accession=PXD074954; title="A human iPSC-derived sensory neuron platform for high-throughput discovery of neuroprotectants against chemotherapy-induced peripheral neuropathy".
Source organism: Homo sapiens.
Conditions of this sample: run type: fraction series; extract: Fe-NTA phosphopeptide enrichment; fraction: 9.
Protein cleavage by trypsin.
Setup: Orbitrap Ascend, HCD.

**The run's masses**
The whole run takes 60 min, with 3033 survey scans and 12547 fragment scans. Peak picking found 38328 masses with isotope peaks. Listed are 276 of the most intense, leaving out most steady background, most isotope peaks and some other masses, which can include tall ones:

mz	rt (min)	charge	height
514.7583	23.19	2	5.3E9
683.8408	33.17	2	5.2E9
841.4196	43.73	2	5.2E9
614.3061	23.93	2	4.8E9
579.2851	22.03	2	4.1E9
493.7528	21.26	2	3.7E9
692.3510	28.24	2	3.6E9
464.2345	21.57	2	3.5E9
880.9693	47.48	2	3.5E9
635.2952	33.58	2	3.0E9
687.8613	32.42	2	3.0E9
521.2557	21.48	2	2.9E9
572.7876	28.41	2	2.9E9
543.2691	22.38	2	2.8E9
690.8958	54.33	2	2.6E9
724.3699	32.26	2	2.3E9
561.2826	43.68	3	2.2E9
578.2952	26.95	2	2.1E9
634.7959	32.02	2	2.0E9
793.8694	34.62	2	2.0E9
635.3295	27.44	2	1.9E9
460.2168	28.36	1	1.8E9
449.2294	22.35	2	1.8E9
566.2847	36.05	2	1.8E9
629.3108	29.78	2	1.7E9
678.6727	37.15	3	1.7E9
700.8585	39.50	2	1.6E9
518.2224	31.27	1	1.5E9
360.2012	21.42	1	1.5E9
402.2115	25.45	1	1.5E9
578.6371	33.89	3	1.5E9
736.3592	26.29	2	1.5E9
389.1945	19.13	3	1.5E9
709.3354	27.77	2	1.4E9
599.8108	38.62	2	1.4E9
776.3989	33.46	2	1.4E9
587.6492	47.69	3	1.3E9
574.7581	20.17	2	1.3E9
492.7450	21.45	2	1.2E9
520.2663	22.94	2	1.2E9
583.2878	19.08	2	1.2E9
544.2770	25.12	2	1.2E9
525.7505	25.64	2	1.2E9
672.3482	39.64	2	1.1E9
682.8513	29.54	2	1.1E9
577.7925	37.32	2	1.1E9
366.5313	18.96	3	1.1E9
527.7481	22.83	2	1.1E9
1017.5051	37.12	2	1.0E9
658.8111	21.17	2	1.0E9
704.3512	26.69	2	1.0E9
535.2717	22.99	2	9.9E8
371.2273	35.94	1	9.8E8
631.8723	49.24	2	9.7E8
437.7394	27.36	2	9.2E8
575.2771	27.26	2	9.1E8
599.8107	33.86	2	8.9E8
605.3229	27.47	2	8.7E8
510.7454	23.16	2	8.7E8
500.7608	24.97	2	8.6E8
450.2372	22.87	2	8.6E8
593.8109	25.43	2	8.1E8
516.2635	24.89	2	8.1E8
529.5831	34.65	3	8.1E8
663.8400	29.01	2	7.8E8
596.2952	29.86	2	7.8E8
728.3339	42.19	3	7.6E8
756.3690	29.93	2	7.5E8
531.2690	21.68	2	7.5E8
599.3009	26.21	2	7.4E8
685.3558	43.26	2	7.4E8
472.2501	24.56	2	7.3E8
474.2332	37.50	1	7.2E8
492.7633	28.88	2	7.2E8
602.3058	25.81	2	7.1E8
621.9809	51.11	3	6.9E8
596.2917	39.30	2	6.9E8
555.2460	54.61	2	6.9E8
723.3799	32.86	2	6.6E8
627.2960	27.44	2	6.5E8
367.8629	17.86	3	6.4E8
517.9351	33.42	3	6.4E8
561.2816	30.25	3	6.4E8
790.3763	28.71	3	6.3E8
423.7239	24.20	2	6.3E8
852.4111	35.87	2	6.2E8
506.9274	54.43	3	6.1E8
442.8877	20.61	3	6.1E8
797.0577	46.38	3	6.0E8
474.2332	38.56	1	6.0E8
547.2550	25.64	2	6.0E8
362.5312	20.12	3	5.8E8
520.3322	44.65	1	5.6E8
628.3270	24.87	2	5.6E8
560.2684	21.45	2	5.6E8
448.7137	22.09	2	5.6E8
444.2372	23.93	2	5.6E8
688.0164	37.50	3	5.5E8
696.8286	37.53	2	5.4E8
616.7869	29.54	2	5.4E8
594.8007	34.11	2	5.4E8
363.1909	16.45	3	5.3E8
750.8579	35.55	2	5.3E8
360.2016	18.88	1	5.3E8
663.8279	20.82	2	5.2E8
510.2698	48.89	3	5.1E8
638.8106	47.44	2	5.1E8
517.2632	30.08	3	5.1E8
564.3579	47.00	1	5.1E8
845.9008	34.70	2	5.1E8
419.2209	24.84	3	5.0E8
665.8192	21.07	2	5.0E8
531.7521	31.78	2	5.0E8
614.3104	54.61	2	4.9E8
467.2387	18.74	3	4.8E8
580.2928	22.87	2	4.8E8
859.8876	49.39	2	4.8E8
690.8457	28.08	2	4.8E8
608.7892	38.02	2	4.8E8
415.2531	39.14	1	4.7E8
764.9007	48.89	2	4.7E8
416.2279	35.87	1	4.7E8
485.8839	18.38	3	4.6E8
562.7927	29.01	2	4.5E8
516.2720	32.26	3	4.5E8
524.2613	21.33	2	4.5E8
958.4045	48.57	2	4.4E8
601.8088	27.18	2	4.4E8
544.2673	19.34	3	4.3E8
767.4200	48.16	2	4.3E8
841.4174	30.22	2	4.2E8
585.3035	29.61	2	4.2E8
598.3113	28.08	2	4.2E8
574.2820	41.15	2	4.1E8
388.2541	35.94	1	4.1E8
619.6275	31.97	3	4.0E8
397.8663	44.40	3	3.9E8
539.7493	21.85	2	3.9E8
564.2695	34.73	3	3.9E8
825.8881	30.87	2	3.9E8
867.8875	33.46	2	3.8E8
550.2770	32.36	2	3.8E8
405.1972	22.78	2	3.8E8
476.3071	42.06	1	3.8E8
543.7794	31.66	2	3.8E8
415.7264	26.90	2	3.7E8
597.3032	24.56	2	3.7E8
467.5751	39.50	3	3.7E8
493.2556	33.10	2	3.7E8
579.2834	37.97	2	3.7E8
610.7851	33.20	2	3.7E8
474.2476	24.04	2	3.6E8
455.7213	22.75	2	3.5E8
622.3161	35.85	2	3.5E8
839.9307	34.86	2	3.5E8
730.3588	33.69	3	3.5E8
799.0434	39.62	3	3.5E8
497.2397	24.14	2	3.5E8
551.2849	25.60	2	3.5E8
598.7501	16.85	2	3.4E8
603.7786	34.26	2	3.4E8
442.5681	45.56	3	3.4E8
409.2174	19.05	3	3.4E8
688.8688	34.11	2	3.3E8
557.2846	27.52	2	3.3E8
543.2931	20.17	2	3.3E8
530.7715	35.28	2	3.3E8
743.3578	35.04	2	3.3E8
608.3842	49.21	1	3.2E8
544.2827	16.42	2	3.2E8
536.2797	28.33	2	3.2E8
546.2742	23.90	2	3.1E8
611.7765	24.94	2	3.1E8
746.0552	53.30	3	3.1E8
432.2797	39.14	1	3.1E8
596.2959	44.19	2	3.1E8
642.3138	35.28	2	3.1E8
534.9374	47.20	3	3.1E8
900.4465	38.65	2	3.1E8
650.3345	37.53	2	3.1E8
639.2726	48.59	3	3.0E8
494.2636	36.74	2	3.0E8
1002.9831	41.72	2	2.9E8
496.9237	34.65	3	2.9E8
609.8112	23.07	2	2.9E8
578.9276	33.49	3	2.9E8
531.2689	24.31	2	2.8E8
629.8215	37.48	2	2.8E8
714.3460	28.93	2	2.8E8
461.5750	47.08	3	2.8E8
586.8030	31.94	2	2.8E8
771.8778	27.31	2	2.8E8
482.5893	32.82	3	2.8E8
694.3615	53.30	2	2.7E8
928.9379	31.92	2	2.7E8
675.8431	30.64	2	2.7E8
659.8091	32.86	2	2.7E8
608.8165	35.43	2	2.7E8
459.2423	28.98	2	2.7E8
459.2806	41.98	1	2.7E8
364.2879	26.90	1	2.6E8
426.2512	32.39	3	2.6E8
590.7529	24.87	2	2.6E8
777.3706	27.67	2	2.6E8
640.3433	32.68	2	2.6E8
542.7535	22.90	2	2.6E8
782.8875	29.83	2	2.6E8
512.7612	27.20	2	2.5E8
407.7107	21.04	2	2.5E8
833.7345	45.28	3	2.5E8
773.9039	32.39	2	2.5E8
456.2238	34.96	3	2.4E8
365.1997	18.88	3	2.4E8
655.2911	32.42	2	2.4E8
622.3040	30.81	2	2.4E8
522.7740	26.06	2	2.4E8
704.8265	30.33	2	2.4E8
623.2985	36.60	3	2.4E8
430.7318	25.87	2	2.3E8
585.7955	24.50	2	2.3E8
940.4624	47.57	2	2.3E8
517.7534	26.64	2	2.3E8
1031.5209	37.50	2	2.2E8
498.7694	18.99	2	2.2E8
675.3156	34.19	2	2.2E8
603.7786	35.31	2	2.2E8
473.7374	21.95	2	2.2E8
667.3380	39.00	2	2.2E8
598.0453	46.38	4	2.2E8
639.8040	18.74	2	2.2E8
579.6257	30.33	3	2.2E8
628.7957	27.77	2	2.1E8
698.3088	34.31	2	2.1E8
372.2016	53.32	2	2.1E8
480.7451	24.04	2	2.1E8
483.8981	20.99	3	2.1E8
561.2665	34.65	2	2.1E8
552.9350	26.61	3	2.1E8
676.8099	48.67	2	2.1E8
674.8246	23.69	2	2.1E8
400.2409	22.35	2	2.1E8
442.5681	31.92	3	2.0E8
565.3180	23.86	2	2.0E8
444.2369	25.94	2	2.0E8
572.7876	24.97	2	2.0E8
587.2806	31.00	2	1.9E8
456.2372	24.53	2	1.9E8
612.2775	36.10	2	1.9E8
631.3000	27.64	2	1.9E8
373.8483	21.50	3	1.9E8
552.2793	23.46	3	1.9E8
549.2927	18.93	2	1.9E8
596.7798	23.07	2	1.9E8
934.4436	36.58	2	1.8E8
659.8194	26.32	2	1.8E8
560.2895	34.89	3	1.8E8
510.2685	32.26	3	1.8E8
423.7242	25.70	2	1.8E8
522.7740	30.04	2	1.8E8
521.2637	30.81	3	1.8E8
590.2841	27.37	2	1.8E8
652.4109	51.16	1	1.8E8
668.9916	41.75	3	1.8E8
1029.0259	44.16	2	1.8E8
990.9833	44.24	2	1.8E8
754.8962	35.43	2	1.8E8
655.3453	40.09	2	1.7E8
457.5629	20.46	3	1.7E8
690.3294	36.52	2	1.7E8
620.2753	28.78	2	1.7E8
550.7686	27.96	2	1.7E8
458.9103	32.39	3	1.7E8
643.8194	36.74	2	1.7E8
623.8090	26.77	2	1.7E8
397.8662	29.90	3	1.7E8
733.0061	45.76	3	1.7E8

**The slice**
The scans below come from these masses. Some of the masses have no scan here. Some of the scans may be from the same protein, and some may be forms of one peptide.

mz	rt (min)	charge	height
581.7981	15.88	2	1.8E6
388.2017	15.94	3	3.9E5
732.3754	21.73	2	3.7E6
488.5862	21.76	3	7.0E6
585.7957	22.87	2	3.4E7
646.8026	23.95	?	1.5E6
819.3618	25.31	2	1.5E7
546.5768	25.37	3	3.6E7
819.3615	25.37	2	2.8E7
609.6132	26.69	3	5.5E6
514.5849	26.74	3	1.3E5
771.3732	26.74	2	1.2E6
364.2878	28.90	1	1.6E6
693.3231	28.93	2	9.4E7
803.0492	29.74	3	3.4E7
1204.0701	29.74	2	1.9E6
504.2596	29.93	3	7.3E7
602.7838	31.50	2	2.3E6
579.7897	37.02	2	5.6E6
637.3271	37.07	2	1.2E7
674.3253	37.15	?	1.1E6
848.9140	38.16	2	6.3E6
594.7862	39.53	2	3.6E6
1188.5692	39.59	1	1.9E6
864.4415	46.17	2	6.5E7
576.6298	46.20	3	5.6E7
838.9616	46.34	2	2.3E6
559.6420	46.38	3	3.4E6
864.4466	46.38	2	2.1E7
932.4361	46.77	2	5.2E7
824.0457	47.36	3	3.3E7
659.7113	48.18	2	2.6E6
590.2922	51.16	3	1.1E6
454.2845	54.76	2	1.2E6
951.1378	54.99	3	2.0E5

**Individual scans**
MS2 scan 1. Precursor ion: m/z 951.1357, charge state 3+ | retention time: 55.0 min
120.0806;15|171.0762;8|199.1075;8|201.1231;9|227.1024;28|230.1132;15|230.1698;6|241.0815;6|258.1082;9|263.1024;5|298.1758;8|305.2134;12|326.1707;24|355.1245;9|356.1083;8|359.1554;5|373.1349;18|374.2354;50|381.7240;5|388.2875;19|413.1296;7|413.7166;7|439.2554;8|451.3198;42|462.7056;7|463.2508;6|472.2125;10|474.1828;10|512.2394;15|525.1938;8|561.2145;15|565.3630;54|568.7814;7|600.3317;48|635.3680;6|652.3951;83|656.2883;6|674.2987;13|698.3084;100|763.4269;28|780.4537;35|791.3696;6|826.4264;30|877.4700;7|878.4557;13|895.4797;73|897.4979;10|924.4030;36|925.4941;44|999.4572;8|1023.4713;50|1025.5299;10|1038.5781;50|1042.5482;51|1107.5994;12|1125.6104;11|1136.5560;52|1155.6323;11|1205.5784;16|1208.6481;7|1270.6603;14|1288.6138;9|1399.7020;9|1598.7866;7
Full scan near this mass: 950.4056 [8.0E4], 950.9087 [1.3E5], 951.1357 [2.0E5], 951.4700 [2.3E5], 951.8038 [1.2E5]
Ranking:
* (+304.21)-S(+79.97)PEPEVLSTQEDLFDQSNK(+304.21), probability 0.99
Source protein: TP53-binding protein 1 (TP53BP1, Q12888)
Ions assigned:
120.0806,F immonium
199.1075,int. PE-CO
201.1231,int. LS
227.1024,int. PE
230.1132,int. TQ
258.1082,int. QE
263.1024,int. FD
305.2134,cleaved tag
326.1707,int. PEV
355.1245,int. QED-H2O
359.1554,int. TQE
373.1349,int. QED
381.7240,y4-H2O++
439.2554,int. PEVL
451.3198,y1
472.2125,b1
474.1828,int. TQED
565.3630,y2
600.3317,b3-H3PO4
635.3680,y3-NH3
652.3951,y3
698.3084,b3
763.4269,y4-NH3
780.4537,y4
826.4264,b5-H3PO4
877.4700,y5-H2O
878.4557,y5-NH3
895.4797,y5
924.4030,b5
925.4941,b6-H3PO4
1023.4713,b6
1025.5299,y6-NH3
1038.5781,b7-H3PO4
1042.5482,y6
1125.6104,b8-H3PO4
1136.5560,b7
1155.6323,y7
1205.5784,b8-H2O
1270.6603,y8
1399.7020,y9
1598.7866,b12-H3PO4

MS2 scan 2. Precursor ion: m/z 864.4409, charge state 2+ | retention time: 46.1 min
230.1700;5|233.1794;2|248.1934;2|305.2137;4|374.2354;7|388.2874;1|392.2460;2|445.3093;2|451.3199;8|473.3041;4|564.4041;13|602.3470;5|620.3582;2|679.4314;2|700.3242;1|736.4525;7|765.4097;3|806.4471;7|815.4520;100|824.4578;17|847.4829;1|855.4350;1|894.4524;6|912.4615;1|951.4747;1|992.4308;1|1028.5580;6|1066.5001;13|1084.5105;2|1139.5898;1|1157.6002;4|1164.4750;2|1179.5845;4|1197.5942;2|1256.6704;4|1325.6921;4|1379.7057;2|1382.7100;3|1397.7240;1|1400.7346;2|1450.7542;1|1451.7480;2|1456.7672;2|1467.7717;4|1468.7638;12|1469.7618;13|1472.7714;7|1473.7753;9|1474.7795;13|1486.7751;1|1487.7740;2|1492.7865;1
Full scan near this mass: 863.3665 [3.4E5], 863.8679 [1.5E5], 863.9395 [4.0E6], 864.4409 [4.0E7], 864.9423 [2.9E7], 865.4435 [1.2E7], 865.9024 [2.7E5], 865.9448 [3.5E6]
Ranking:
* (+304.21)-S(+79.97)VEYEGDLK(+304.21), probability 0.99
Source protein: TP53-binding protein 1 (TP53BP1, Q12888)
Ions assigned:
305.2137,cleaved tag
451.3199,y1
473.3041,b2-H3PO4
564.4041,y2
602.3470,b3-H3PO4
679.4314,y3
700.3242,b3
736.4525,y4
765.4097,b4-H3PO4
815.4520,precursor-H3PO4++
847.4829,y5-H2O
855.4350,precursor-H2O++
894.4524,b5-H3PO4
951.4747,b6-H3PO4
992.4308,b5
1028.5580,y6
1066.5001,b7-H3PO4
1139.5898,y7-H2O
1157.6002,y7
1164.4750,b7
1179.5845,b8-H3PO4
1256.6704,y8

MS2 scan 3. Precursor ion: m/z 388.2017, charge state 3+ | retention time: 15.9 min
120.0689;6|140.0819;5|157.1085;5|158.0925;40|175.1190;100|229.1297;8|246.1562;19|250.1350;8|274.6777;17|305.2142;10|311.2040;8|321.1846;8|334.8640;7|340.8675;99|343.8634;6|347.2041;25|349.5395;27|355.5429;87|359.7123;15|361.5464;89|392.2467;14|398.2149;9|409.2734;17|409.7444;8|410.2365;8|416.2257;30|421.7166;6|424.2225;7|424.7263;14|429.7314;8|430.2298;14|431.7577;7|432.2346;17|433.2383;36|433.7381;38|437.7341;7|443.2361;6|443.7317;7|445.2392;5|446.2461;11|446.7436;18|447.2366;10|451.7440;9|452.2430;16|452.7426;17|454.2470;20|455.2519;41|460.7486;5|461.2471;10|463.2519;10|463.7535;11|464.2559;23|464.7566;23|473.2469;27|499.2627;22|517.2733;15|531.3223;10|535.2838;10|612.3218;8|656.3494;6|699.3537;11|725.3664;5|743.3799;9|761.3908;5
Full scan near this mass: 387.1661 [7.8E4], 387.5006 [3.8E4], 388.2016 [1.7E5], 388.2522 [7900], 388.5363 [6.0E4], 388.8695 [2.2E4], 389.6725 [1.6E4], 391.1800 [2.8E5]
Ranking:
* (+304.21)-SRTS(+79.97)TAR, probability 0.85
* (+304.21)-SRT(+79.97)STAR, probability 0.05
The peaks do not settle the modification site.
Source protein: Coxsackievirus and adenovirus receptor (CXADR, P78310)
Ions assigned for the leading candidate:
157.1085,y1-H2O
158.0925,y1-NH3
175.1190,y1
229.1297,y2-NH3
246.1562,y2
274.6777,b2++
305.2142,cleaved tag
347.2041,y3
355.5429,precursor-H3PO4+++
359.7123,b4-H3PO4++
392.2467,b1
410.2365,b5-H3PO4++
416.2257,y4-H3PO4
517.2733,y5-H3PO4
531.3223,b2-NH3

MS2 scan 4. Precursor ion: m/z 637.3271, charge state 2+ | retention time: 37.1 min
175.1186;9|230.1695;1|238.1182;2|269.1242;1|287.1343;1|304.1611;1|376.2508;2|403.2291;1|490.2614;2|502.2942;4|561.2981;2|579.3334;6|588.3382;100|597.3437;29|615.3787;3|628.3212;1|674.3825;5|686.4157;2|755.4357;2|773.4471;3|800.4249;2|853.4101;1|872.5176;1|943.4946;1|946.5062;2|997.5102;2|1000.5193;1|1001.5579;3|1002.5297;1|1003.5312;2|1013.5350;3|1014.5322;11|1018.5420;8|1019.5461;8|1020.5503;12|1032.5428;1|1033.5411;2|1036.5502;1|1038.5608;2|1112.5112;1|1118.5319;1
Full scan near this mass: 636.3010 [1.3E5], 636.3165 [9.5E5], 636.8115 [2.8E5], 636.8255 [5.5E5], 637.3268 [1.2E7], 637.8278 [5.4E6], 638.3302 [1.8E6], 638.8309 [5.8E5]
Ranking:
* (+304.21)-AGS(+79.97)LASVER, probability 0.99
Source protein: Kelch-like protein 26 (KLHL26, Q53HC5)
Ions assigned:
175.1186,y1
287.1343,y2-NH3
304.1611,y2
376.2508,b1
403.2291,y3
490.2614,y4
502.2942,b3-H3PO4
561.2981,y5
588.3382,precursor-H3PO4++
615.3787,b4-H3PO4
628.3212,precursor-H2O++
674.3825,y6
686.4157,b5-H3PO4
773.4471,b6-H3PO4
800.4249,y8-H3PO4
853.4101,b6-H2O
872.5176,b7-H3PO4
1001.5579,b8-H3PO4

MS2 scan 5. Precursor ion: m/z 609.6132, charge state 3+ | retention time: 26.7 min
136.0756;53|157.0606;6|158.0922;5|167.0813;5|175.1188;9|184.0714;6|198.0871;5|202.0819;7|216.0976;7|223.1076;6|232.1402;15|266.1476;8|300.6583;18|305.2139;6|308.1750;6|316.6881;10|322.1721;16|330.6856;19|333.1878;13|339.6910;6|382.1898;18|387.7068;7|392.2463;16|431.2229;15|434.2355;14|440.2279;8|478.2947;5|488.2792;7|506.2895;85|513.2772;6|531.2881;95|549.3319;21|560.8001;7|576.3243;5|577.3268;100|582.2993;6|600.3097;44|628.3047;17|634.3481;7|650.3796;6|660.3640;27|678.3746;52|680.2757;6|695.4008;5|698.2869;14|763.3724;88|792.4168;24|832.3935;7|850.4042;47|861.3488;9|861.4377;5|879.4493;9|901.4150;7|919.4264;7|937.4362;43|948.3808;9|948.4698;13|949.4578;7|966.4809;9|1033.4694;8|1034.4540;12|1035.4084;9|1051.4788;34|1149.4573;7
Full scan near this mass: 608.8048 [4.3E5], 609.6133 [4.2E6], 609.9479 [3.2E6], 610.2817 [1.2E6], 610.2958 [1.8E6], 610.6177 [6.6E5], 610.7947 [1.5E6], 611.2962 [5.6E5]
Ranking:
* (+304.21)-SNATNSSYS(+79.97)PTTGR, probability 0.99
Source protein: Rho guanine nucleotide exchange factor TIAM1 (TIAM1, Q13009)
Ions assigned:
136.0756,Y immonium
158.0922,y1-NH3
175.1188,y1
184.0714,int. NS-H2O
198.0871,int. TN-H2O
202.0819,int. NS
216.0976,int. TN
232.1402,y2
266.1476,y5++
300.6583,y6-H3PO4++
305.2139,cleaved tag
333.1878,y3
382.1898,y7-H3PO4++
392.2463,b1
434.2355,y4
478.2947,a2
488.2792,b2-H2O
506.2895,b2
513.2772,y5-H2O
531.2881,y5
549.3319,a3
577.3268,b3
600.3097,y6-H3PO4
650.3796,a4
660.3640,b4-H2O
678.3746,b4
680.2757,y6-H2O
698.2869,y6
763.3724,y7-H3PO4
792.4168,b5
850.4042,y8-H3PO4
861.3488,y7
861.4377,b6-H2O
879.4493,b6
937.4362,y9-H3PO4
948.3808,y8
948.4698,b7-H2O
949.4578,b7-NH3
966.4809,b7
1035.4084,y9
1051.4788,y10-H3PO4
1149.4573,y10

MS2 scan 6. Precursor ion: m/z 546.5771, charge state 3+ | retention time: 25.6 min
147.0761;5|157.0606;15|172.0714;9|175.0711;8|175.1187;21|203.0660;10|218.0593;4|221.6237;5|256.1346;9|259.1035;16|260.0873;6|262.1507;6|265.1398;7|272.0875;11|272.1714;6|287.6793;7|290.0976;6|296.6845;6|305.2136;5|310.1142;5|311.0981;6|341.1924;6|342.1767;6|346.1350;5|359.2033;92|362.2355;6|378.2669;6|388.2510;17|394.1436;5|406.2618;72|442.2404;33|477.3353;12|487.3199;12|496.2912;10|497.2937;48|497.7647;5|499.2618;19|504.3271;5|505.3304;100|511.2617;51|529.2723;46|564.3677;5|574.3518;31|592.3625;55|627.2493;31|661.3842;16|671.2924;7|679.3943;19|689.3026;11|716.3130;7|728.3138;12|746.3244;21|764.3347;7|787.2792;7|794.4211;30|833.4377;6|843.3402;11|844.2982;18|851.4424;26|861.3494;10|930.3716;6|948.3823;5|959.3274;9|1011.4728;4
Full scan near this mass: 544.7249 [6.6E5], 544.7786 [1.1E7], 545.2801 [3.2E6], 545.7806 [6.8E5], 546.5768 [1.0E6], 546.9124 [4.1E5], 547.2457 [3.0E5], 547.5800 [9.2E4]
Ranking:
* (+304.21)-TVSSDGC(+57.02)ST(+79.97)PSR, probability 0.98
Source protein: TP53-binding protein 1 (TP53BP1, Q12888)
Ions assigned:
147.0761,int. SS-CO
157.0606,int. SS-H2O
175.0711,int. SS
175.1187,y1
203.0660,int. SD
218.0593,int. GC(+57.02)
221.6237,y4-H3PO4++
260.0873,int. SDG
262.1507,y2
265.1398,y5-H3PO4++
272.0875,int. SSD-H2O
290.0976,int. SSD
305.2136,cleaved tag
341.1924,y3-H2O
342.1767,y3-NH3
359.2033,y3
378.2669,a1
394.1436,y6++
406.2618,b1
442.2404,y4-H3PO4
477.3353,a2
487.3199,b2-H2O
505.3304,b2
529.2723,y5-H3PO4
564.3677,a3
574.3518,b3-H2O
592.3625,b3
627.2493,y5
661.3842,b4-H2O
679.3943,b4
689.3026,y6-H3PO4
746.3244,y7-H3PO4
787.2792,y6
794.4211,b5
833.4377,b6-H2O
844.2982,y7
851.4424,b6
861.3494,y8-H3PO4
948.3823,y9-H3PO4
959.3274,y8
1011.4728,b7

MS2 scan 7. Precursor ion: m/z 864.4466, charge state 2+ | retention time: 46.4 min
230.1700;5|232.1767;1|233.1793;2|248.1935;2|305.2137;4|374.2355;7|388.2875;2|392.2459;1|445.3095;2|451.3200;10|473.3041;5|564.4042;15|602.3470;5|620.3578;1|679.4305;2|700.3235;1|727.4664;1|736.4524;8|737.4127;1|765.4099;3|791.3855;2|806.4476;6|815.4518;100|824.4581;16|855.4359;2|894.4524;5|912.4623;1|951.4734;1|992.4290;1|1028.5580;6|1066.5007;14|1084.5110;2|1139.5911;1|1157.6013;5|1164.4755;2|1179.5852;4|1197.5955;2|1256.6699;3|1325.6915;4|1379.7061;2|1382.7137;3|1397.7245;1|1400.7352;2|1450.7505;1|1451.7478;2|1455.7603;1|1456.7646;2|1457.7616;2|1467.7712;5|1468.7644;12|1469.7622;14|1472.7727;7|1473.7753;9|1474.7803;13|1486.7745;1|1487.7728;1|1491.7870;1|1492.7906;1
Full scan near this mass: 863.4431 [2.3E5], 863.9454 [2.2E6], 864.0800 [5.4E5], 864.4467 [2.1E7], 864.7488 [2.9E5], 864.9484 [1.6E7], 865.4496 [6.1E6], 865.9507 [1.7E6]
Same precursor as scan 2 and at about the same time. Shared peaks include scan 2's b7, y1, y2, y3, y4, y6, y7 and y8.
Ranking:
* (+304.21)-S(+79.97)VEYEGDLK(+304.21), probability 0.90
Source protein: TP53-binding protein 1 (TP53BP1, Q12888)
Ions assigned:
305.2137,cleaved tag
451.3200,y1
473.3041,b2-H3PO4
564.4042,y2
602.3470,b3-H3PO4
679.4305,y3
700.3235,b3
736.4524,y4
765.4099,b4-H3PO4
815.4518,precursor-H3PO4++
855.4359,precursor-H2O++
894.4524,b5-H3PO4
951.4734,b6-H3PO4
992.4290,b5
1028.5580,y6
1066.5007,b7-H3PO4
1139.5911,y7-H2O
1157.6013,y7
1164.4755,b7
1179.5852,b8-H3PO4
1256.6699,y8

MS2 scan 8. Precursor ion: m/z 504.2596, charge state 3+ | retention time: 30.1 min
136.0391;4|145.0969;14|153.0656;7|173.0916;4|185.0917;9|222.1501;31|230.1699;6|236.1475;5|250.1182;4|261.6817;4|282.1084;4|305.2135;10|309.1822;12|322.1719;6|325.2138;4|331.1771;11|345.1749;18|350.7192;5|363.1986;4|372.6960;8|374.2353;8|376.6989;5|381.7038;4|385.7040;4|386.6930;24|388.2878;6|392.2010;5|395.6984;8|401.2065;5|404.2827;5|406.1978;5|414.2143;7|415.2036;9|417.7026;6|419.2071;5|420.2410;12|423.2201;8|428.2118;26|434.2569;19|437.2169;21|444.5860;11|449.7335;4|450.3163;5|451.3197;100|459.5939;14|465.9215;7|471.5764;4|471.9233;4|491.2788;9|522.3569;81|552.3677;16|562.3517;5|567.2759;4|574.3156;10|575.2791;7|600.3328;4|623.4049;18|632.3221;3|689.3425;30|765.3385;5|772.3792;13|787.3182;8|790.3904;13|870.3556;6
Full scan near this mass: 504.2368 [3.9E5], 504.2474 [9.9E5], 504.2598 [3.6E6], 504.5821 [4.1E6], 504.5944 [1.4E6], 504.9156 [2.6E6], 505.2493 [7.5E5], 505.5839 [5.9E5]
Ranking:
* (+304.21)-EGT(+79.97)DTTAK(+304.21), probability 0.99
Source protein: Dynactin subunit 1 (DCTN1, Q14203)
Ions assigned:
145.0969,int. TA-CO
173.0916,int. TA
261.6817,y2++
305.2135,cleaved tag
420.2410,y5++
434.2569,b1
451.3197,y1
491.2788,b2
522.3569,y2
574.3156,b3-H3PO4
623.4049,y3
689.3425,b4-H3PO4
787.3182,b4
790.3904,b5-H3PO4
870.3556,b5-H2O

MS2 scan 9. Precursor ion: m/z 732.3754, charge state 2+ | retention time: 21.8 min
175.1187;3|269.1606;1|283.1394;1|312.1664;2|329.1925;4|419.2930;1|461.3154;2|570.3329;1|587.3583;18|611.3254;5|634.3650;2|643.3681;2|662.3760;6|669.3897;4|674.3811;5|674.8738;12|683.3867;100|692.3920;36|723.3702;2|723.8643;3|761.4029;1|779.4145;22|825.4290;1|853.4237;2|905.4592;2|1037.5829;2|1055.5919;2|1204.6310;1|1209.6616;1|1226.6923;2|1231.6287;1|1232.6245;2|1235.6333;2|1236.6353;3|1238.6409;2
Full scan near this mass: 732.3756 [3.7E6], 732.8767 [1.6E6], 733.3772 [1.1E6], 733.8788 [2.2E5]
Ranking:
* (+304.21)-RGS(+79.97)PAPANPGR, probability 0.99
Source protein: Ribosomal protein S6 kinase alpha-4 (RPS6KA4, O75676)
Ions assigned:
175.1187,y1
283.1394,int. PAN
312.1664,y3-NH3
329.1925,y3
461.3154,b1
587.3583,b3-H3PO4
611.3254,y6
683.3867,precursor-H3PO4++
723.3702,precursor-H2O++
723.8643,precursor-NH3++
779.4145,y8
825.4290,a5
853.4237,b5
905.4592,y10-H3PO4
1037.5829,b8-H3PO4

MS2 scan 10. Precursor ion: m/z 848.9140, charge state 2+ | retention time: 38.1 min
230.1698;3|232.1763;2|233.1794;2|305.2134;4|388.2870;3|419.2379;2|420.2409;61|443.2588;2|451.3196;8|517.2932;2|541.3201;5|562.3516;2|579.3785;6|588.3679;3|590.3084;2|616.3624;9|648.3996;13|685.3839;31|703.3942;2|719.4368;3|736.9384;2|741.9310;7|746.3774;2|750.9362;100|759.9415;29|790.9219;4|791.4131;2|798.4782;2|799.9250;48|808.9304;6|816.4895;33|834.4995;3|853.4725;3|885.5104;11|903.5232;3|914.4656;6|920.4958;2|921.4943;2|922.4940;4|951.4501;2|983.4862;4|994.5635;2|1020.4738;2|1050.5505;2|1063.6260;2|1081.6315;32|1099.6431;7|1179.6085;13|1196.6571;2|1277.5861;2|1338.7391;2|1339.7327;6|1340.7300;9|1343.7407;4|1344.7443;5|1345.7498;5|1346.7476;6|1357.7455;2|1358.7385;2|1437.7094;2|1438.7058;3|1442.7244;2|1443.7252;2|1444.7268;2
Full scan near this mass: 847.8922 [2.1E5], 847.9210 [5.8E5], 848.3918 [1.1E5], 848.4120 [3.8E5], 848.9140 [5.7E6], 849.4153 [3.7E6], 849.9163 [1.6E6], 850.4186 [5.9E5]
Ranking:
* (+304.21)-DPVS(+79.97)PAS(+79.97)QK(+304.21), probability 0.99
Source protein: TP53-binding protein 1 (TP53BP1, Q12888)
Ions assigned:
305.2134,cleaved tag
420.2409,b1
451.3196,y1
517.2932,b2
562.3516,y2-NH3
579.3785,y2
588.3679,a3
590.3084,y8-H3PO4++
616.3624,b3
648.3996,y3-H3PO4
685.3839,b4-H3PO4
719.4368,y4-H3PO4
746.3774,y3
799.9250,precursor-H3PO4++
816.4895,y5-H3PO4
853.4725,b6-H3PO4
914.4656,y5
951.4501,b6
983.4862,y6-H3PO4
1020.4738,b7-H3PO4
1179.6085,y8-H3PO4
1277.5861,y8

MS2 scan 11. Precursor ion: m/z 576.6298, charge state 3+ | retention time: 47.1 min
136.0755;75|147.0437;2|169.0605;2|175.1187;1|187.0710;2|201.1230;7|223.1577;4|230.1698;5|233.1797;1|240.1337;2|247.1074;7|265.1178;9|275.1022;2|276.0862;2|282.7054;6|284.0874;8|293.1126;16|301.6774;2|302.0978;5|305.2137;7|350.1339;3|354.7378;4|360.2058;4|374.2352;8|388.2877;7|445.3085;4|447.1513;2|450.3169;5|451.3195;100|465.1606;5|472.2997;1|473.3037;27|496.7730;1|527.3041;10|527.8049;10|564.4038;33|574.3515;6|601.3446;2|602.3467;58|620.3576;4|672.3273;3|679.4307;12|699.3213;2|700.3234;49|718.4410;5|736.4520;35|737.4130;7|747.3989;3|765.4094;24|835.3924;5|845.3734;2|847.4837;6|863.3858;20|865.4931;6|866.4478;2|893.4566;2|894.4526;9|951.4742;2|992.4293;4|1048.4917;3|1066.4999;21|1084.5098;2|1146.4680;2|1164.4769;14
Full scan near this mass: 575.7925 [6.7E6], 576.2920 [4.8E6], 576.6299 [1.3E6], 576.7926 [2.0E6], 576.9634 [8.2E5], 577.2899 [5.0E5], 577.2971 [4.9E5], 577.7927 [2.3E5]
Same neutral mass as scan 2, in a different charge state. Recurring here: scan 2's b3, b5, b7, y1, y2, y3 and y4.
Ranking:
* (+304.21)-S(+79.97)VEYEGDLK(+304.21), probability 0.99
Source protein: TP53-binding protein 1 (TP53BP1, Q12888)
Ions assigned:
136.0755,Y immonium
169.0605,int. EG-H2O
187.0710,int. EG
265.1178,int. EY-CO
275.1022,int. EY-H2O
282.7054,y2++
284.0874,int. EGD-H2O
293.1126,int. EY
302.0978,int. EGD
305.2137,cleaved tag
350.1339,int. YEG
451.3195,y1
465.1606,int. YEGD
473.3037,b2-H3PO4
564.4038,y2
602.3467,b3-H3PO4
672.3273,a3
679.4307,y3
700.3234,b3
718.4410,y4-H2O
736.4520,y4
765.4094,b4-H3PO4
835.3924,a4
845.3734,b4-H2O
847.4837,y5-H2O
863.3858,b4
865.4931,y5
894.4526,b5-H3PO4
951.4742,b6-H3PO4
992.4293,b5
1066.4999,b7-H3PO4
1146.4680,b7-H2O
1164.4769,b7

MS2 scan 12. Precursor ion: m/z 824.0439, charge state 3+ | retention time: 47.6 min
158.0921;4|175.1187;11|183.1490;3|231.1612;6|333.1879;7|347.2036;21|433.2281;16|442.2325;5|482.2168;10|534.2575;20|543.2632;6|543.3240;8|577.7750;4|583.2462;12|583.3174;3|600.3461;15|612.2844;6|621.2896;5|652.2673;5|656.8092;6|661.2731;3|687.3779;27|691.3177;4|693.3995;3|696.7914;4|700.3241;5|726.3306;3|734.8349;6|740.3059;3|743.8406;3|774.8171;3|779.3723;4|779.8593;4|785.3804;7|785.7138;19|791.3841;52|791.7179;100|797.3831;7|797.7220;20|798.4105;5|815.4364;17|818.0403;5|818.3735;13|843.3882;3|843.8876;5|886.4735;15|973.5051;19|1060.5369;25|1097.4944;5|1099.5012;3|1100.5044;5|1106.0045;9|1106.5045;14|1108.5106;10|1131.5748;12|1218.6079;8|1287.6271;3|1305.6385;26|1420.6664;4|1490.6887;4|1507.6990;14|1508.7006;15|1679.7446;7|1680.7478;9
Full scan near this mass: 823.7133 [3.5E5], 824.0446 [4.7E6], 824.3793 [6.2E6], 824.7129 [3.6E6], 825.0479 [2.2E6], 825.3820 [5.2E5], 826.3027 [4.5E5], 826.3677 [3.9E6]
Ranking:
* (+304.21)-RYS(+79.97)GDSDSSASSAQSGPLGTR, probability 0.99
Source protein: GAS2-like protein 1 (GAS2L1, Q99501)
Ions assigned:
158.0921,y1-NH3
175.1187,y1
231.1612,b1++
333.1879,y3
347.2036,b3-H3PO4++
433.2281,b5-H3PO4++
482.2168,b5++
534.2575,b7-H3PO4++
543.3240,y5
577.7750,b8-H3PO4++
583.2462,b7++
583.3174,y6-NH3
600.3461,y6
621.2896,b9-H3PO4++
656.8092,b10-H3PO4++
661.2731,b9-H2O++
687.3779,y7
693.3995,b3-H3PO4
696.7914,b10-H2O++
700.3241,b11-H3PO4++
740.3059,b11-H2O++
743.8406,b12-H3PO4++
791.3841,b3
798.4105,y8-NH3
815.4364,y8
818.0403,precursor-H2O+++
818.3735,precursor-NH3+++
843.3882,b14-H3PO4++
843.8876,b14-H3PO4++ iso1
886.4735,y9
973.5051,y10
1060.5369,y11
1131.5748,y12
1218.6079,y13
1287.6271,y14-H2O
1305.6385,y14
1420.6664,y15
1507.6990,y16
1508.7006,y16 iso1
1679.7446,y18
1680.7478,y18 iso1

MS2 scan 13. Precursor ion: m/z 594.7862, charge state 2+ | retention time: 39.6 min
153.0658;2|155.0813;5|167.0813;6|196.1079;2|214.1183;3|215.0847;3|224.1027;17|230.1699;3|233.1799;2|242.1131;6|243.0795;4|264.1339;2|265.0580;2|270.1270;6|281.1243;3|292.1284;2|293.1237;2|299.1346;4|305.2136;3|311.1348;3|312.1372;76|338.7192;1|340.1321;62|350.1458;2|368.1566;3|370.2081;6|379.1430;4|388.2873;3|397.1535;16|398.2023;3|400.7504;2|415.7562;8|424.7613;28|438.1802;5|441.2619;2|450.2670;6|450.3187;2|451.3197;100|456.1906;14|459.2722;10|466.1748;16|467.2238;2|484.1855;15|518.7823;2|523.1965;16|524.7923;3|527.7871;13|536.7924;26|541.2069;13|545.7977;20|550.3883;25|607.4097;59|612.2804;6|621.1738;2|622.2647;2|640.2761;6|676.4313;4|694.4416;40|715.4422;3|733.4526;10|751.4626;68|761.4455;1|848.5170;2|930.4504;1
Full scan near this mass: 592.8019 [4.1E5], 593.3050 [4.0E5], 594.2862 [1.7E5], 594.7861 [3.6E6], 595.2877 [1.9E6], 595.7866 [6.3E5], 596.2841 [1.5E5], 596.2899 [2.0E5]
Ranking:
* (+42.01)-MS(+79.97)PGSGVK(+304.21), probability 0.99
Source protein: Centriole, cilia and spindle-associated protein (CCSAP, Q6IQ19)
Ions assigned:
155.0813,int. PG
224.1027,int. PGS-H2O
242.1131,int. PGS
243.0795,b2-H3PO4
265.0580,int. S(+79.97)P
299.1346,int. PGSG
305.2136,cleaved tag
338.7192,y4-H2O++
340.1321,b3-H3PO4
397.1535,b4-H3PO4
398.2023,int. PGSGV
415.7562,y6-H2O++
424.7613,y6++
451.3197,y1
459.2722,y7-H3PO4++
484.1855,b5-H3PO4
541.2069,b6-H3PO4
545.7977,precursor-H3PO4++
550.3883,y2
607.4097,y3
621.1738,b6-H2O
640.2761,b7-H3PO4
676.4313,y4-H2O
694.4416,y4
733.4526,y5-H2O
751.4626,y5
848.5170,y6

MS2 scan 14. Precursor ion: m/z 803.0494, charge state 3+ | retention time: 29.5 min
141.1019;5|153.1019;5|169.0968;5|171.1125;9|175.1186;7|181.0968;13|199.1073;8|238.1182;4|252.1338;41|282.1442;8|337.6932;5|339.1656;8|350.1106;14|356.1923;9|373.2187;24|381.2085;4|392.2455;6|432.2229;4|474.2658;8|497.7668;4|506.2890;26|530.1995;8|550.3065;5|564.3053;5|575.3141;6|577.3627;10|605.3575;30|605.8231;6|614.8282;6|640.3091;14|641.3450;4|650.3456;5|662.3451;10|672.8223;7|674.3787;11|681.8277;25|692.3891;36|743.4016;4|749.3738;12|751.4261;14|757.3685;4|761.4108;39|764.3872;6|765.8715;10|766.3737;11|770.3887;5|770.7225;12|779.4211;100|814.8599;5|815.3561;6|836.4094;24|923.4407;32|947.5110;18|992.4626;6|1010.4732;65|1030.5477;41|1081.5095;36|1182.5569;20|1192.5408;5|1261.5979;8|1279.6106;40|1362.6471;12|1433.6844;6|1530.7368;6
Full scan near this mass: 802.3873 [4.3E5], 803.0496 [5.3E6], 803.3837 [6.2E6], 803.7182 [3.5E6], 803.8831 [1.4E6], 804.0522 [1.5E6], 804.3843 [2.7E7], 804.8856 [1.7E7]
Ranking:
* (+304.21)-SNVSSPAT(+79.97)PTASSSSSTTPTR, probability 0.99
Source protein: TP53-binding protein 1 (TP53BP1, Q12888)
Ions assigned:
141.1019,int. PA-CO
169.0968,int. PA
171.1125,int. PT-CO
175.1186,y1
181.0968,int. PT-H2O
199.1073,int. PT
350.1106,int. PAT(+79.97)
356.1923,y3-NH3
373.2187,y3
392.2455,b1
474.2658,y4
506.2890,b2
575.3141,y5
577.3627,a3
605.3575,b3
640.3091,y13++
662.3451,y6
674.3787,b4-H2O
681.8277,y14-H3PO4++
692.3891,b4
749.3738,y7
751.4261,a5
761.4108,b5-H2O
765.8715,y16-H3PO4++
766.3737,y16-H3PO4++ iso1
770.3887,precursor-H3PO4+++
770.7225,precursor-H3PO4+++ iso1
779.4211,b5
814.8599,y16++
815.3561,y16++ iso1
836.4094,y8
923.4407,y9
947.5110,b7
992.4626,y10-H2O
1010.4732,y10
1030.5477,b8-H3PO4
1081.5095,y11
1182.5569,y12
1261.5979,y13-H2O
1279.6106,y13
1362.6471,y14-H3PO4
1433.6844,y15-H3PO4
1530.7368,y16-H3PO4

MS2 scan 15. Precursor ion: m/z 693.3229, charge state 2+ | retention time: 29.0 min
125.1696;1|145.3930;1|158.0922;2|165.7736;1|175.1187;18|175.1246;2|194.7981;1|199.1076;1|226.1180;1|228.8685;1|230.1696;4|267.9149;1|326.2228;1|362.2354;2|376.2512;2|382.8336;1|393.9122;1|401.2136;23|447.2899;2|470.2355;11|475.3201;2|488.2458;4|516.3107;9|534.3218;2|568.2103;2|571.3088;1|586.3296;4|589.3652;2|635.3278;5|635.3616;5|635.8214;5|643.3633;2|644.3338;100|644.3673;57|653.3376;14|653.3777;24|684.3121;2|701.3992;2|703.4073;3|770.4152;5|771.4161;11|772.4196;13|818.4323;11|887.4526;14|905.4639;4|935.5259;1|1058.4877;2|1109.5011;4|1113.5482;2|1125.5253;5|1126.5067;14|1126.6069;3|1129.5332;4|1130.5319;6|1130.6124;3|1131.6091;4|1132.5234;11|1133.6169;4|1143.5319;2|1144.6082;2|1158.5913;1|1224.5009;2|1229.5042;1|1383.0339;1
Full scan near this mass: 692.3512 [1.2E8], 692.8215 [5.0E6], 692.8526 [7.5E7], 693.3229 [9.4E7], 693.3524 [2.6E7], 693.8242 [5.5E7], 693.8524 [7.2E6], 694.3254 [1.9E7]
Ranking:
* (+304.21)-GLNNDS(+79.97)PER, probability 0.99
Source protein: SLIT-ROBO Rho GTPase-activating protein 1 (SRGAP1, Q7Z6B7)
Ions assigned:
158.0922,y1-NH3
175.1187,y1
362.2354,b1
401.2136,y3
470.2355,y4-H3PO4
475.3201,b2
568.2103,y4
589.3652,b3
644.3338,precursor-H3PO4++
684.3121,precursor-H2O++
703.4073,b4
818.4323,b5
887.4526,b6-H3PO4
1113.5482,b8-H3PO4

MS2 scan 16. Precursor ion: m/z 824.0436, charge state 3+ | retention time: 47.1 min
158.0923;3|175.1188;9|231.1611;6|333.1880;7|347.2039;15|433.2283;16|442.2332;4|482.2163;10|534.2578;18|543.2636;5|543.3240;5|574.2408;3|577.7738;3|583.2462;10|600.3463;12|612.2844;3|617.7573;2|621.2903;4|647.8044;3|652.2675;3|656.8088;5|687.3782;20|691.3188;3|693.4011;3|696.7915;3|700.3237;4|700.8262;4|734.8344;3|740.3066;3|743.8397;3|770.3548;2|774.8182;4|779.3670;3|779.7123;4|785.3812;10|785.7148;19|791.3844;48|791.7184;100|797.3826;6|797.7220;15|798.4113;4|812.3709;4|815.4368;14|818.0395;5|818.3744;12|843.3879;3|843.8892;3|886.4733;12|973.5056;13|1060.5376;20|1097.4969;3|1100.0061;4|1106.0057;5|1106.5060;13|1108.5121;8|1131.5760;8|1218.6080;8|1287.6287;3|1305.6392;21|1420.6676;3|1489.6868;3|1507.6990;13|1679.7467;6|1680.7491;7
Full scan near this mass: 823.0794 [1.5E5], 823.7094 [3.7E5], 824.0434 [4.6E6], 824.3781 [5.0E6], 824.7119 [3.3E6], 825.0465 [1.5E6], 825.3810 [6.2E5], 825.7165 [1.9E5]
Same precursor as scan 12. Shared peaks include that scan's y10, y11, y12, y13, y14, y15, y16 and y18.
Ranking:
* (+304.21)-RYS(+79.97)GDSDSSASSAQSGPLGTR, probability 0.99
Source protein: GAS2-like protein 1 (GAS2L1, Q99501)
Ions assigned:
158.0923,y1-NH3
175.1188,y1
231.1611,b1++
333.1880,y3
347.2039,b3-H3PO4++
433.2283,b5-H3PO4++
482.2163,b5++
534.2578,b7-H3PO4++
543.3240,y5
574.2408,b7-H2O++
577.7738,b8-H3PO4++
583.2462,b7++
600.3463,y6
617.7573,b8-H2O++
621.2903,b9-H3PO4++
656.8088,b10-H3PO4++
687.3782,y7
693.4011,b3-H3PO4
696.7915,b10-H2O++
700.3237,b11-H3PO4++
700.8262,b11-H3PO4++ iso1
740.3066,b11-H2O++
743.8397,b12-H3PO4++
791.3844,b3
798.4113,y8-NH3
815.4368,y8
818.0395,precursor-H2O+++
818.3744,precursor-NH3+++
843.3879,b14-H3PO4++
843.8892,b14-H3PO4++ iso1
886.4733,y9
973.5056,y10
1060.5376,y11
1131.5760,y12
1218.6080,y13
1287.6287,y14-H2O
1305.6392,y14
1420.6676,y15
1489.6868,y16-H2O
1507.6990,y16
1679.7467,y18
1680.7491,y18 iso1

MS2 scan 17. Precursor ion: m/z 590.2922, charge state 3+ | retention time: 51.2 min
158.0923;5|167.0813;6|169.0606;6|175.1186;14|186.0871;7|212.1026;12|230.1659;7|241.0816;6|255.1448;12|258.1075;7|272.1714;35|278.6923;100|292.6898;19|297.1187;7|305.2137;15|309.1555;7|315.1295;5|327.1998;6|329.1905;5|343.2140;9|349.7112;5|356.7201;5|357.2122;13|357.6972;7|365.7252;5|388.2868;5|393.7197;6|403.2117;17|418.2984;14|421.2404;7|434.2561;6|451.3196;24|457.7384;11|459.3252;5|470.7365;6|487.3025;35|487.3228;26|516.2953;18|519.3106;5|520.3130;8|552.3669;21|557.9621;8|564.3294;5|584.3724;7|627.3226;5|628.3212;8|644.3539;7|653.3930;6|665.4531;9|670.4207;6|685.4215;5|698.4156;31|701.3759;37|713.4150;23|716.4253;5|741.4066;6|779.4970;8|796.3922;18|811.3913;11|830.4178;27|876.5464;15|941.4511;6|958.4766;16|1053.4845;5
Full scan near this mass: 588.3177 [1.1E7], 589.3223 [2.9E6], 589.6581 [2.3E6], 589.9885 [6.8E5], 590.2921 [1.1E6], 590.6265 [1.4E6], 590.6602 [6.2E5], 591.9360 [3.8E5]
Ranking:
* (+304.21)-LS(+79.97)PEQEGQLMPR, probability 0.99
Source protein: Integrator complex subunit 1 (INTS1, Q8N201)
Ions assigned:
158.0923,y1-NH3
175.1186,y1
255.1448,y2-NH3
272.1714,y2
297.1187,int. QEG-H2O
305.2137,cleaved tag
315.1295,int. QEG
403.2117,y3
418.2984,b1
470.7365,y8-H2O++
487.3228,b2-H3PO4
516.2953,y4
584.3724,b3-H3PO4
627.3226,y5-NH3
644.3539,y5
701.3759,y6
713.4150,b4-H3PO4
811.3913,b4
830.4178,y7
941.4511,y8-NH3
958.4766,y8

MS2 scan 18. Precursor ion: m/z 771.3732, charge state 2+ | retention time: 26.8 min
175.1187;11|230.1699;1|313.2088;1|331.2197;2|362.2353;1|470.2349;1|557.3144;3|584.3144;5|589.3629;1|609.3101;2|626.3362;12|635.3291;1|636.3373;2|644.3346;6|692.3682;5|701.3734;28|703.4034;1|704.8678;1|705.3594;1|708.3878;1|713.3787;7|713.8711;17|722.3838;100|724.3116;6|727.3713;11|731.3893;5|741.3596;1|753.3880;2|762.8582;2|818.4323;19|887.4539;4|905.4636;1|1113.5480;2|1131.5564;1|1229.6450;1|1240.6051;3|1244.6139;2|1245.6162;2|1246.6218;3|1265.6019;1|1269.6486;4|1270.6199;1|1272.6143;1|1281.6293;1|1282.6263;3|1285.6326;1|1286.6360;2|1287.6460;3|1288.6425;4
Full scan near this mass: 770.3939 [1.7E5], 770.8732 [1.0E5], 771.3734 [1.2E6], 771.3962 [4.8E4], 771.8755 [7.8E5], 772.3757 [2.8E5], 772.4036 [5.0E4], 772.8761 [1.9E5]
Compared with scan 15, the neutral mass is about 156.10 Da heavier. Shared peaks include that scan's b1, b3, b4, b5 and y1. Moved by the same mass: that scan's y3 to 557.3144 (y4 here), y4 to 724.3116 (y5 here).
Ranking:
* (+304.21)-GLNNDS(+79.97)PERR, probability 0.99
Source protein: SLIT-ROBO Rho GTPase-activating protein 1 (SRGAP1, Q7Z6B7)
Ions assigned:
175.1187,y1
313.2088,y2-H2O
331.2197,y2
362.2353,b1
557.3144,y4
589.3629,b3
626.3362,y5-H3PO4
635.3291,b9-H3PO4++
703.4034,b4
722.3838,precursor-H3PO4++
724.3116,y5
741.3596,y6-H3PO4
762.8582,precursor-NH3++
818.4323,b5
887.4539,b6-H3PO4
1113.5480,b8-H3PO4
1269.6486,b9-H3PO4

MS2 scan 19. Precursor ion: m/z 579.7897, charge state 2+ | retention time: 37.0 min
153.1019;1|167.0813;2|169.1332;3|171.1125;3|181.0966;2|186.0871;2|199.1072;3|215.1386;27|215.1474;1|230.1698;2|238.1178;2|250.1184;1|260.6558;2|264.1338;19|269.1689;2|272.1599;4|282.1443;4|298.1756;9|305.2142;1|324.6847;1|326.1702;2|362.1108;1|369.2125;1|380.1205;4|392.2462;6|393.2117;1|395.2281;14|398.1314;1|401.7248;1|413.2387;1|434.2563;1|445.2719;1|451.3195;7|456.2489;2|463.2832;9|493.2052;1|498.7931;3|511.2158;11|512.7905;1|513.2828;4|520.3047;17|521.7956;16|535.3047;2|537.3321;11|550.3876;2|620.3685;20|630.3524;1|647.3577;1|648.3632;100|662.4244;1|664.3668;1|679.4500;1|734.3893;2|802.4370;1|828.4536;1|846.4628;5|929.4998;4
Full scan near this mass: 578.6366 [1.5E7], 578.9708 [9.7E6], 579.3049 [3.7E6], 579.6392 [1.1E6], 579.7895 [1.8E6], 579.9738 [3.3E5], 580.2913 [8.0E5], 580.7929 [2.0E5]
Ranking:
* (+304.21)-SAGQPTT(+79.97)L, probability 0.98
Source protein: LIM and calponin homology domains-containing protein 1 (LIMCH1, Q9UPQ0)
Ions assigned:
171.1125,int. PT-CO
181.0966,int. PT-H2O
186.0871,int. GQ
199.1072,int. PT
215.1386,y2-H3PO4
305.2142,cleaved tag
362.1108,int. PTT(+79.97)-H2O
380.1205,int. PTT(+79.97)
392.2462,b1
413.2387,y4-H3PO4
445.2719,b2-H2O
463.2832,b2
493.2052,y4-H2O
511.2158,y4
520.3047,b3
620.3685,a4
630.3524,b4-H2O
648.3632,b4
828.4536,b6-H2O
846.4628,b6
929.4998,b7-H3PO4

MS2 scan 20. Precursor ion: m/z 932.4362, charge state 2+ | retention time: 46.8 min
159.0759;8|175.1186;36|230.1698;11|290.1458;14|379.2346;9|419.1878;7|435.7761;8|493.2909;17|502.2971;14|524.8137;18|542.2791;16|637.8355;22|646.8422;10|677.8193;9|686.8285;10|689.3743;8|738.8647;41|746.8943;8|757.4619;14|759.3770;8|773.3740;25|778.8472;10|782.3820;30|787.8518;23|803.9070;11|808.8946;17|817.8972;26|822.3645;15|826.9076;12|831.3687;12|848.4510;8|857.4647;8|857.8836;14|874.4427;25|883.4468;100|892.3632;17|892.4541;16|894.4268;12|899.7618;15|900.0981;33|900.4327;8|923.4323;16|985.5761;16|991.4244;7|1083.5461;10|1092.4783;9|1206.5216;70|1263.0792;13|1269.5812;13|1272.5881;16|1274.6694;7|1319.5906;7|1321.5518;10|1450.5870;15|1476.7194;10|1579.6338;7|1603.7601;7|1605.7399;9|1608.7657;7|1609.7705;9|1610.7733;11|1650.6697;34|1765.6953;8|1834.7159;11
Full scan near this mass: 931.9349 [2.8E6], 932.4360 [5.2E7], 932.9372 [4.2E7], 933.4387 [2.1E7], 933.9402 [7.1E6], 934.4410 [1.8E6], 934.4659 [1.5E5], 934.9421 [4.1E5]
Ranking: no reliable match

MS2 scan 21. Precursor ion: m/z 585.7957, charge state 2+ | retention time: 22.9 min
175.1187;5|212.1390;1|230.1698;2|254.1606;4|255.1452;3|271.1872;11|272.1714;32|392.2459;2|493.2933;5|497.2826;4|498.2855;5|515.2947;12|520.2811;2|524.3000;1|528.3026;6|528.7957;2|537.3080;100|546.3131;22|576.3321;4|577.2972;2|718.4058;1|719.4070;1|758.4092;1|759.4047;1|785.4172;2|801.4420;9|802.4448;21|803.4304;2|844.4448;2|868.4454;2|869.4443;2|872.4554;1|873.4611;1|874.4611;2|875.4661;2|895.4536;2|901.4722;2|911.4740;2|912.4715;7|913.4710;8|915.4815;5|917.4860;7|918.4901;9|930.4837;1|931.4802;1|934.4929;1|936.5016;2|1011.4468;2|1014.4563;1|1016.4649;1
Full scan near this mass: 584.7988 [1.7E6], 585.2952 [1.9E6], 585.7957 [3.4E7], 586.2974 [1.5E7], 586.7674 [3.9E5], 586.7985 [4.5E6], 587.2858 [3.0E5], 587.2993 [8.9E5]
Ranking:
* (+304.21)-STPQT(+79.97)PR, probability 0.98
Source protein: GAS2-like protein 1 (GAS2L1, Q99501)
Ions assigned:
175.1187,y1
254.1606,y2-H2O
255.1452,y2-NH3
272.1714,y2
392.2459,b1
493.2933,b2
718.4058,b4
801.4420,b5-H3PO4

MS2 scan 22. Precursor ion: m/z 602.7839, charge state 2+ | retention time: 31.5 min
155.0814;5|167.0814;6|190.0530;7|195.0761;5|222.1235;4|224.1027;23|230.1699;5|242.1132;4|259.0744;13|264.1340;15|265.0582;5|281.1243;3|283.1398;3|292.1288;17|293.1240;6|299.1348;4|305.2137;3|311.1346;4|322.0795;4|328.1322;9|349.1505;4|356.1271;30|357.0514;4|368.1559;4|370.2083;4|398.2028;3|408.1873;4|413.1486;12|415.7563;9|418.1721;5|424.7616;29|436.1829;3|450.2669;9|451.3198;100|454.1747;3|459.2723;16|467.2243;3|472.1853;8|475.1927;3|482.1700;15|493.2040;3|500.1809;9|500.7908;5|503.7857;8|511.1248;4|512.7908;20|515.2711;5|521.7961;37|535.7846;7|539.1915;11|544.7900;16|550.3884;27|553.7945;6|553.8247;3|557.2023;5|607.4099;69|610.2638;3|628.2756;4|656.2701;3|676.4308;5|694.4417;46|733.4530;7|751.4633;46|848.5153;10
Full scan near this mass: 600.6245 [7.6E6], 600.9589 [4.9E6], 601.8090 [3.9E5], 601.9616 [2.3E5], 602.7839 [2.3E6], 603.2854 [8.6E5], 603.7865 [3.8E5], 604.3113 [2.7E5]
Relative to scan 13, this peptide measures about 16.00 Da heavier. Shared peaks include scan 13's y1, y2, y3, y4, y5, y6 and y6++.
Ranking:
* (+42.01)-M(+15.99)S(+79.97)PGSGVK(+304.21), probability 0.99
Source protein: Centriole, cilia and spindle-associated protein (CCSAP, Q6IQ19)
Ions assigned:
155.0814,int. PG
190.0530,b1
224.1027,int. PGS-H2O
242.1132,int. PGS
259.0744,b2-H3PO4
265.0582,int. S(+79.97)P
299.1348,int. PGSG
305.2137,cleaved tag
322.0795,int. S(+79.97)PG
356.1271,b3-H3PO4
357.0514,b2
398.2028,int. PGSGV
413.1486,b4-H3PO4
415.7563,y6-H2O++
424.7616,y6++
451.3198,y1
459.2723,y7-H3PO4++
500.1809,b5-H3PO4
511.1248,b4
550.3884,y2
553.7945,precursor-H3PO4++
557.2023,b6-H3PO4
607.4099,y3
656.2701,b7-H3PO4
676.4308,y4-H2O
694.4417,y4
733.4530,y5-H2O
751.4633,y5
848.5153,y6

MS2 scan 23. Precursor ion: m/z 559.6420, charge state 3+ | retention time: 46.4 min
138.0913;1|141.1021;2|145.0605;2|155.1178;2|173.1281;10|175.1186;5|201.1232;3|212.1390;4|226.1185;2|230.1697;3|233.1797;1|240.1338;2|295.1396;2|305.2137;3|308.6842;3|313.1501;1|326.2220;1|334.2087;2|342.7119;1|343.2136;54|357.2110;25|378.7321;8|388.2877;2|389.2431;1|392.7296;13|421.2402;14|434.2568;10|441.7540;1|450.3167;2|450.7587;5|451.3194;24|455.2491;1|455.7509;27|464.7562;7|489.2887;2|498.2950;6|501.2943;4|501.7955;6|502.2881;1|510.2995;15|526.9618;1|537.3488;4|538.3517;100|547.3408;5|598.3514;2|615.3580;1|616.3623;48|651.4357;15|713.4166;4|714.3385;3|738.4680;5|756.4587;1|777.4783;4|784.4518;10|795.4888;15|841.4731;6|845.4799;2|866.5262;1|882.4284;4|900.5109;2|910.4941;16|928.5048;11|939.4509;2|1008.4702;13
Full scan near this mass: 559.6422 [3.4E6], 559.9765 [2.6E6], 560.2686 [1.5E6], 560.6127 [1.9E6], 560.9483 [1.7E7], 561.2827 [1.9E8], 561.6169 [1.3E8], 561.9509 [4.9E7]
Ranking:
* (+304.21)-ELS(+79.97)PAGSISK(+304.21), probability 0.99
Source protein: Poly(A)-specific ribonuclease PARN (PARN, O95453)
Ions assigned:
145.0605,int. GS
173.1281,int. SI-CO
201.1232,int. SI
226.1185,int. PAG
305.2137,cleaved tag
313.1501,int. PAGS
326.2220,y3++
389.2431,y5-H2O++
434.2568,b1
451.3194,y1
538.3517,y2
547.3408,b2
616.3623,b3-H3PO4
651.4357,y3
713.4166,b4-H3PO4
714.3385,b3
738.4680,y4
777.4783,y5-H2O
784.4518,b5-H3PO4
795.4888,y5
841.4731,b6-H3PO4
866.5262,y6
882.4284,b5
928.5048,b7-H3PO4
939.4509,b6
1008.4702,b7-H2O

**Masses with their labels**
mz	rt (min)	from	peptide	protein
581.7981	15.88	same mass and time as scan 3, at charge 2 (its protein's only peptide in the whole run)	(+304.21)-SRTS(+79.97)TAR (site uncertain)	CXADR (rests on one peptide)
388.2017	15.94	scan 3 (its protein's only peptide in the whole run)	(+304.21)-SRTS(+79.97)TAR (site uncertain)	CXADR (rests on one peptide)
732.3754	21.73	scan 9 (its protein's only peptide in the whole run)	(+304.21)-RGS(+79.97)PAPANPGR	RPS6KA4 (rests on one peptide)
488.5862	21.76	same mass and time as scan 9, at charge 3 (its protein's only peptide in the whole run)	(+304.21)-RGS(+79.97)PAPANPGR	RPS6KA4 (rests on one peptide)
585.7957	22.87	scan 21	(+304.21)-STPQT(+79.97)PR	GAS2L1
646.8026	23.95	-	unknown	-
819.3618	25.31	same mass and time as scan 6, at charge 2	(+304.21)-TVSSDGC(+57.02)ST(+79.97)PSR	TP53BP1
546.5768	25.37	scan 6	(+304.21)-TVSSDGC(+57.02)ST(+79.97)PSR	TP53BP1
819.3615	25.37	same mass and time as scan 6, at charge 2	(+304.21)-TVSSDGC(+57.02)ST(+79.97)PSR	TP53BP1
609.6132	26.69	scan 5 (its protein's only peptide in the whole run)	(+304.21)-SNATNSSYS(+79.97)PTTGR	TIAM1 (rests on one peptide)
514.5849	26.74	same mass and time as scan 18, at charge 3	(+304.21)-GLNNDS(+79.97)PERR	SRGAP1
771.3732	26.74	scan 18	(+304.21)-GLNNDS(+79.97)PERR	SRGAP1
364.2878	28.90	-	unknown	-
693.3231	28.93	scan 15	(+304.21)-GLNNDS(+79.97)PER	SRGAP1
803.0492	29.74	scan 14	(+304.21)-SNVSSPAT(+79.97)PTASSSSSTTPTR	TP53BP1
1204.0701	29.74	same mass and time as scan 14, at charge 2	(+304.21)-SNVSSPAT(+79.97)PTASSSSSTTPTR	TP53BP1
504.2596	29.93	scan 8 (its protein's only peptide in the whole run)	(+304.21)-EGT(+79.97)DTTAK(+304.21)	DCTN1 (rests on one peptide)
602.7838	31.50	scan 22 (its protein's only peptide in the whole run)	(+42.01)-M(+15.99)S(+79.97)PGSGVK(+304.21)	CCSAP (rests on one peptide)
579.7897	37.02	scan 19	(+304.21)-SAGQPTT(+79.97)L	LIMCH1
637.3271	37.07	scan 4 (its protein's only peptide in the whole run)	(+304.21)-AGS(+79.97)LASVER	KLHL26 (rests on one peptide)
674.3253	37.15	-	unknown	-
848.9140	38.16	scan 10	(+304.21)-DPVS(+79.97)PAS(+79.97)QK(+304.21)	TP53BP1
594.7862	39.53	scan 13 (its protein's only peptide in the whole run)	(+42.01)-MS(+79.97)PGSGVK(+304.21)	CCSAP (rests on one peptide)
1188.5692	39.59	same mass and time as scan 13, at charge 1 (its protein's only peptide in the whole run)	(+42.01)-MS(+79.97)PGSGVK(+304.21)	CCSAP (rests on one peptide)
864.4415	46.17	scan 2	(+304.21)-S(+79.97)VEYEGDLK(+304.21)	TP53BP1
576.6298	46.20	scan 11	(+304.21)-S(+79.97)VEYEGDLK(+304.21)	TP53BP1
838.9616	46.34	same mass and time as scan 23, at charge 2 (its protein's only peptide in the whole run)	(+304.21)-ELS(+79.97)PAGSISK(+304.21)	PARN (rests on one peptide)
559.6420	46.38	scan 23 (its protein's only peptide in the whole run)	(+304.21)-ELS(+79.97)PAGSISK(+304.21)	PARN (rests on one peptide)
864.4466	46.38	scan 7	(+304.21)-S(+79.97)VEYEGDLK(+304.21)	TP53BP1
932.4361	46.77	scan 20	unknown	-
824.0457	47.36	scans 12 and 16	(+304.21)-RYS(+79.97)GDSDSSASSAQSGPLGTR	GAS2L1
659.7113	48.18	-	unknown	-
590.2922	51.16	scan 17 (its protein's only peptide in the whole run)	(+304.21)-LS(+79.97)PEQEGQLMPR	INTS1 (rests on one peptide)
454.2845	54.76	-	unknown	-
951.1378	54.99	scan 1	(+304.21)-S(+79.97)PEPEVLSTQEDLFDQSNK(+304.21)	TP53BP1

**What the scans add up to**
- Scans 1, 2, 6, 7, 10, 11 and 14: 5 peptides of TP53-binding protein 1 (TP53BP1, Q12888). These scans cover residues 294-324, 809-817, 1098-1106 and 1631-1651 of its 1972 residues.
- Scans 12, 16 and 21: 2 peptides of GAS2-like protein 1 (GAS2L1, Q99501). These scans cover residues 350-370 and 470-476 of its 681 residues.
- Scans 15 and 18: 2 peptides of SLIT-ROBO Rho GTPase-activating protein 1 (SRGAP1, Q7Z6B7). These scans cover residues 901-910 of its 1085 residues.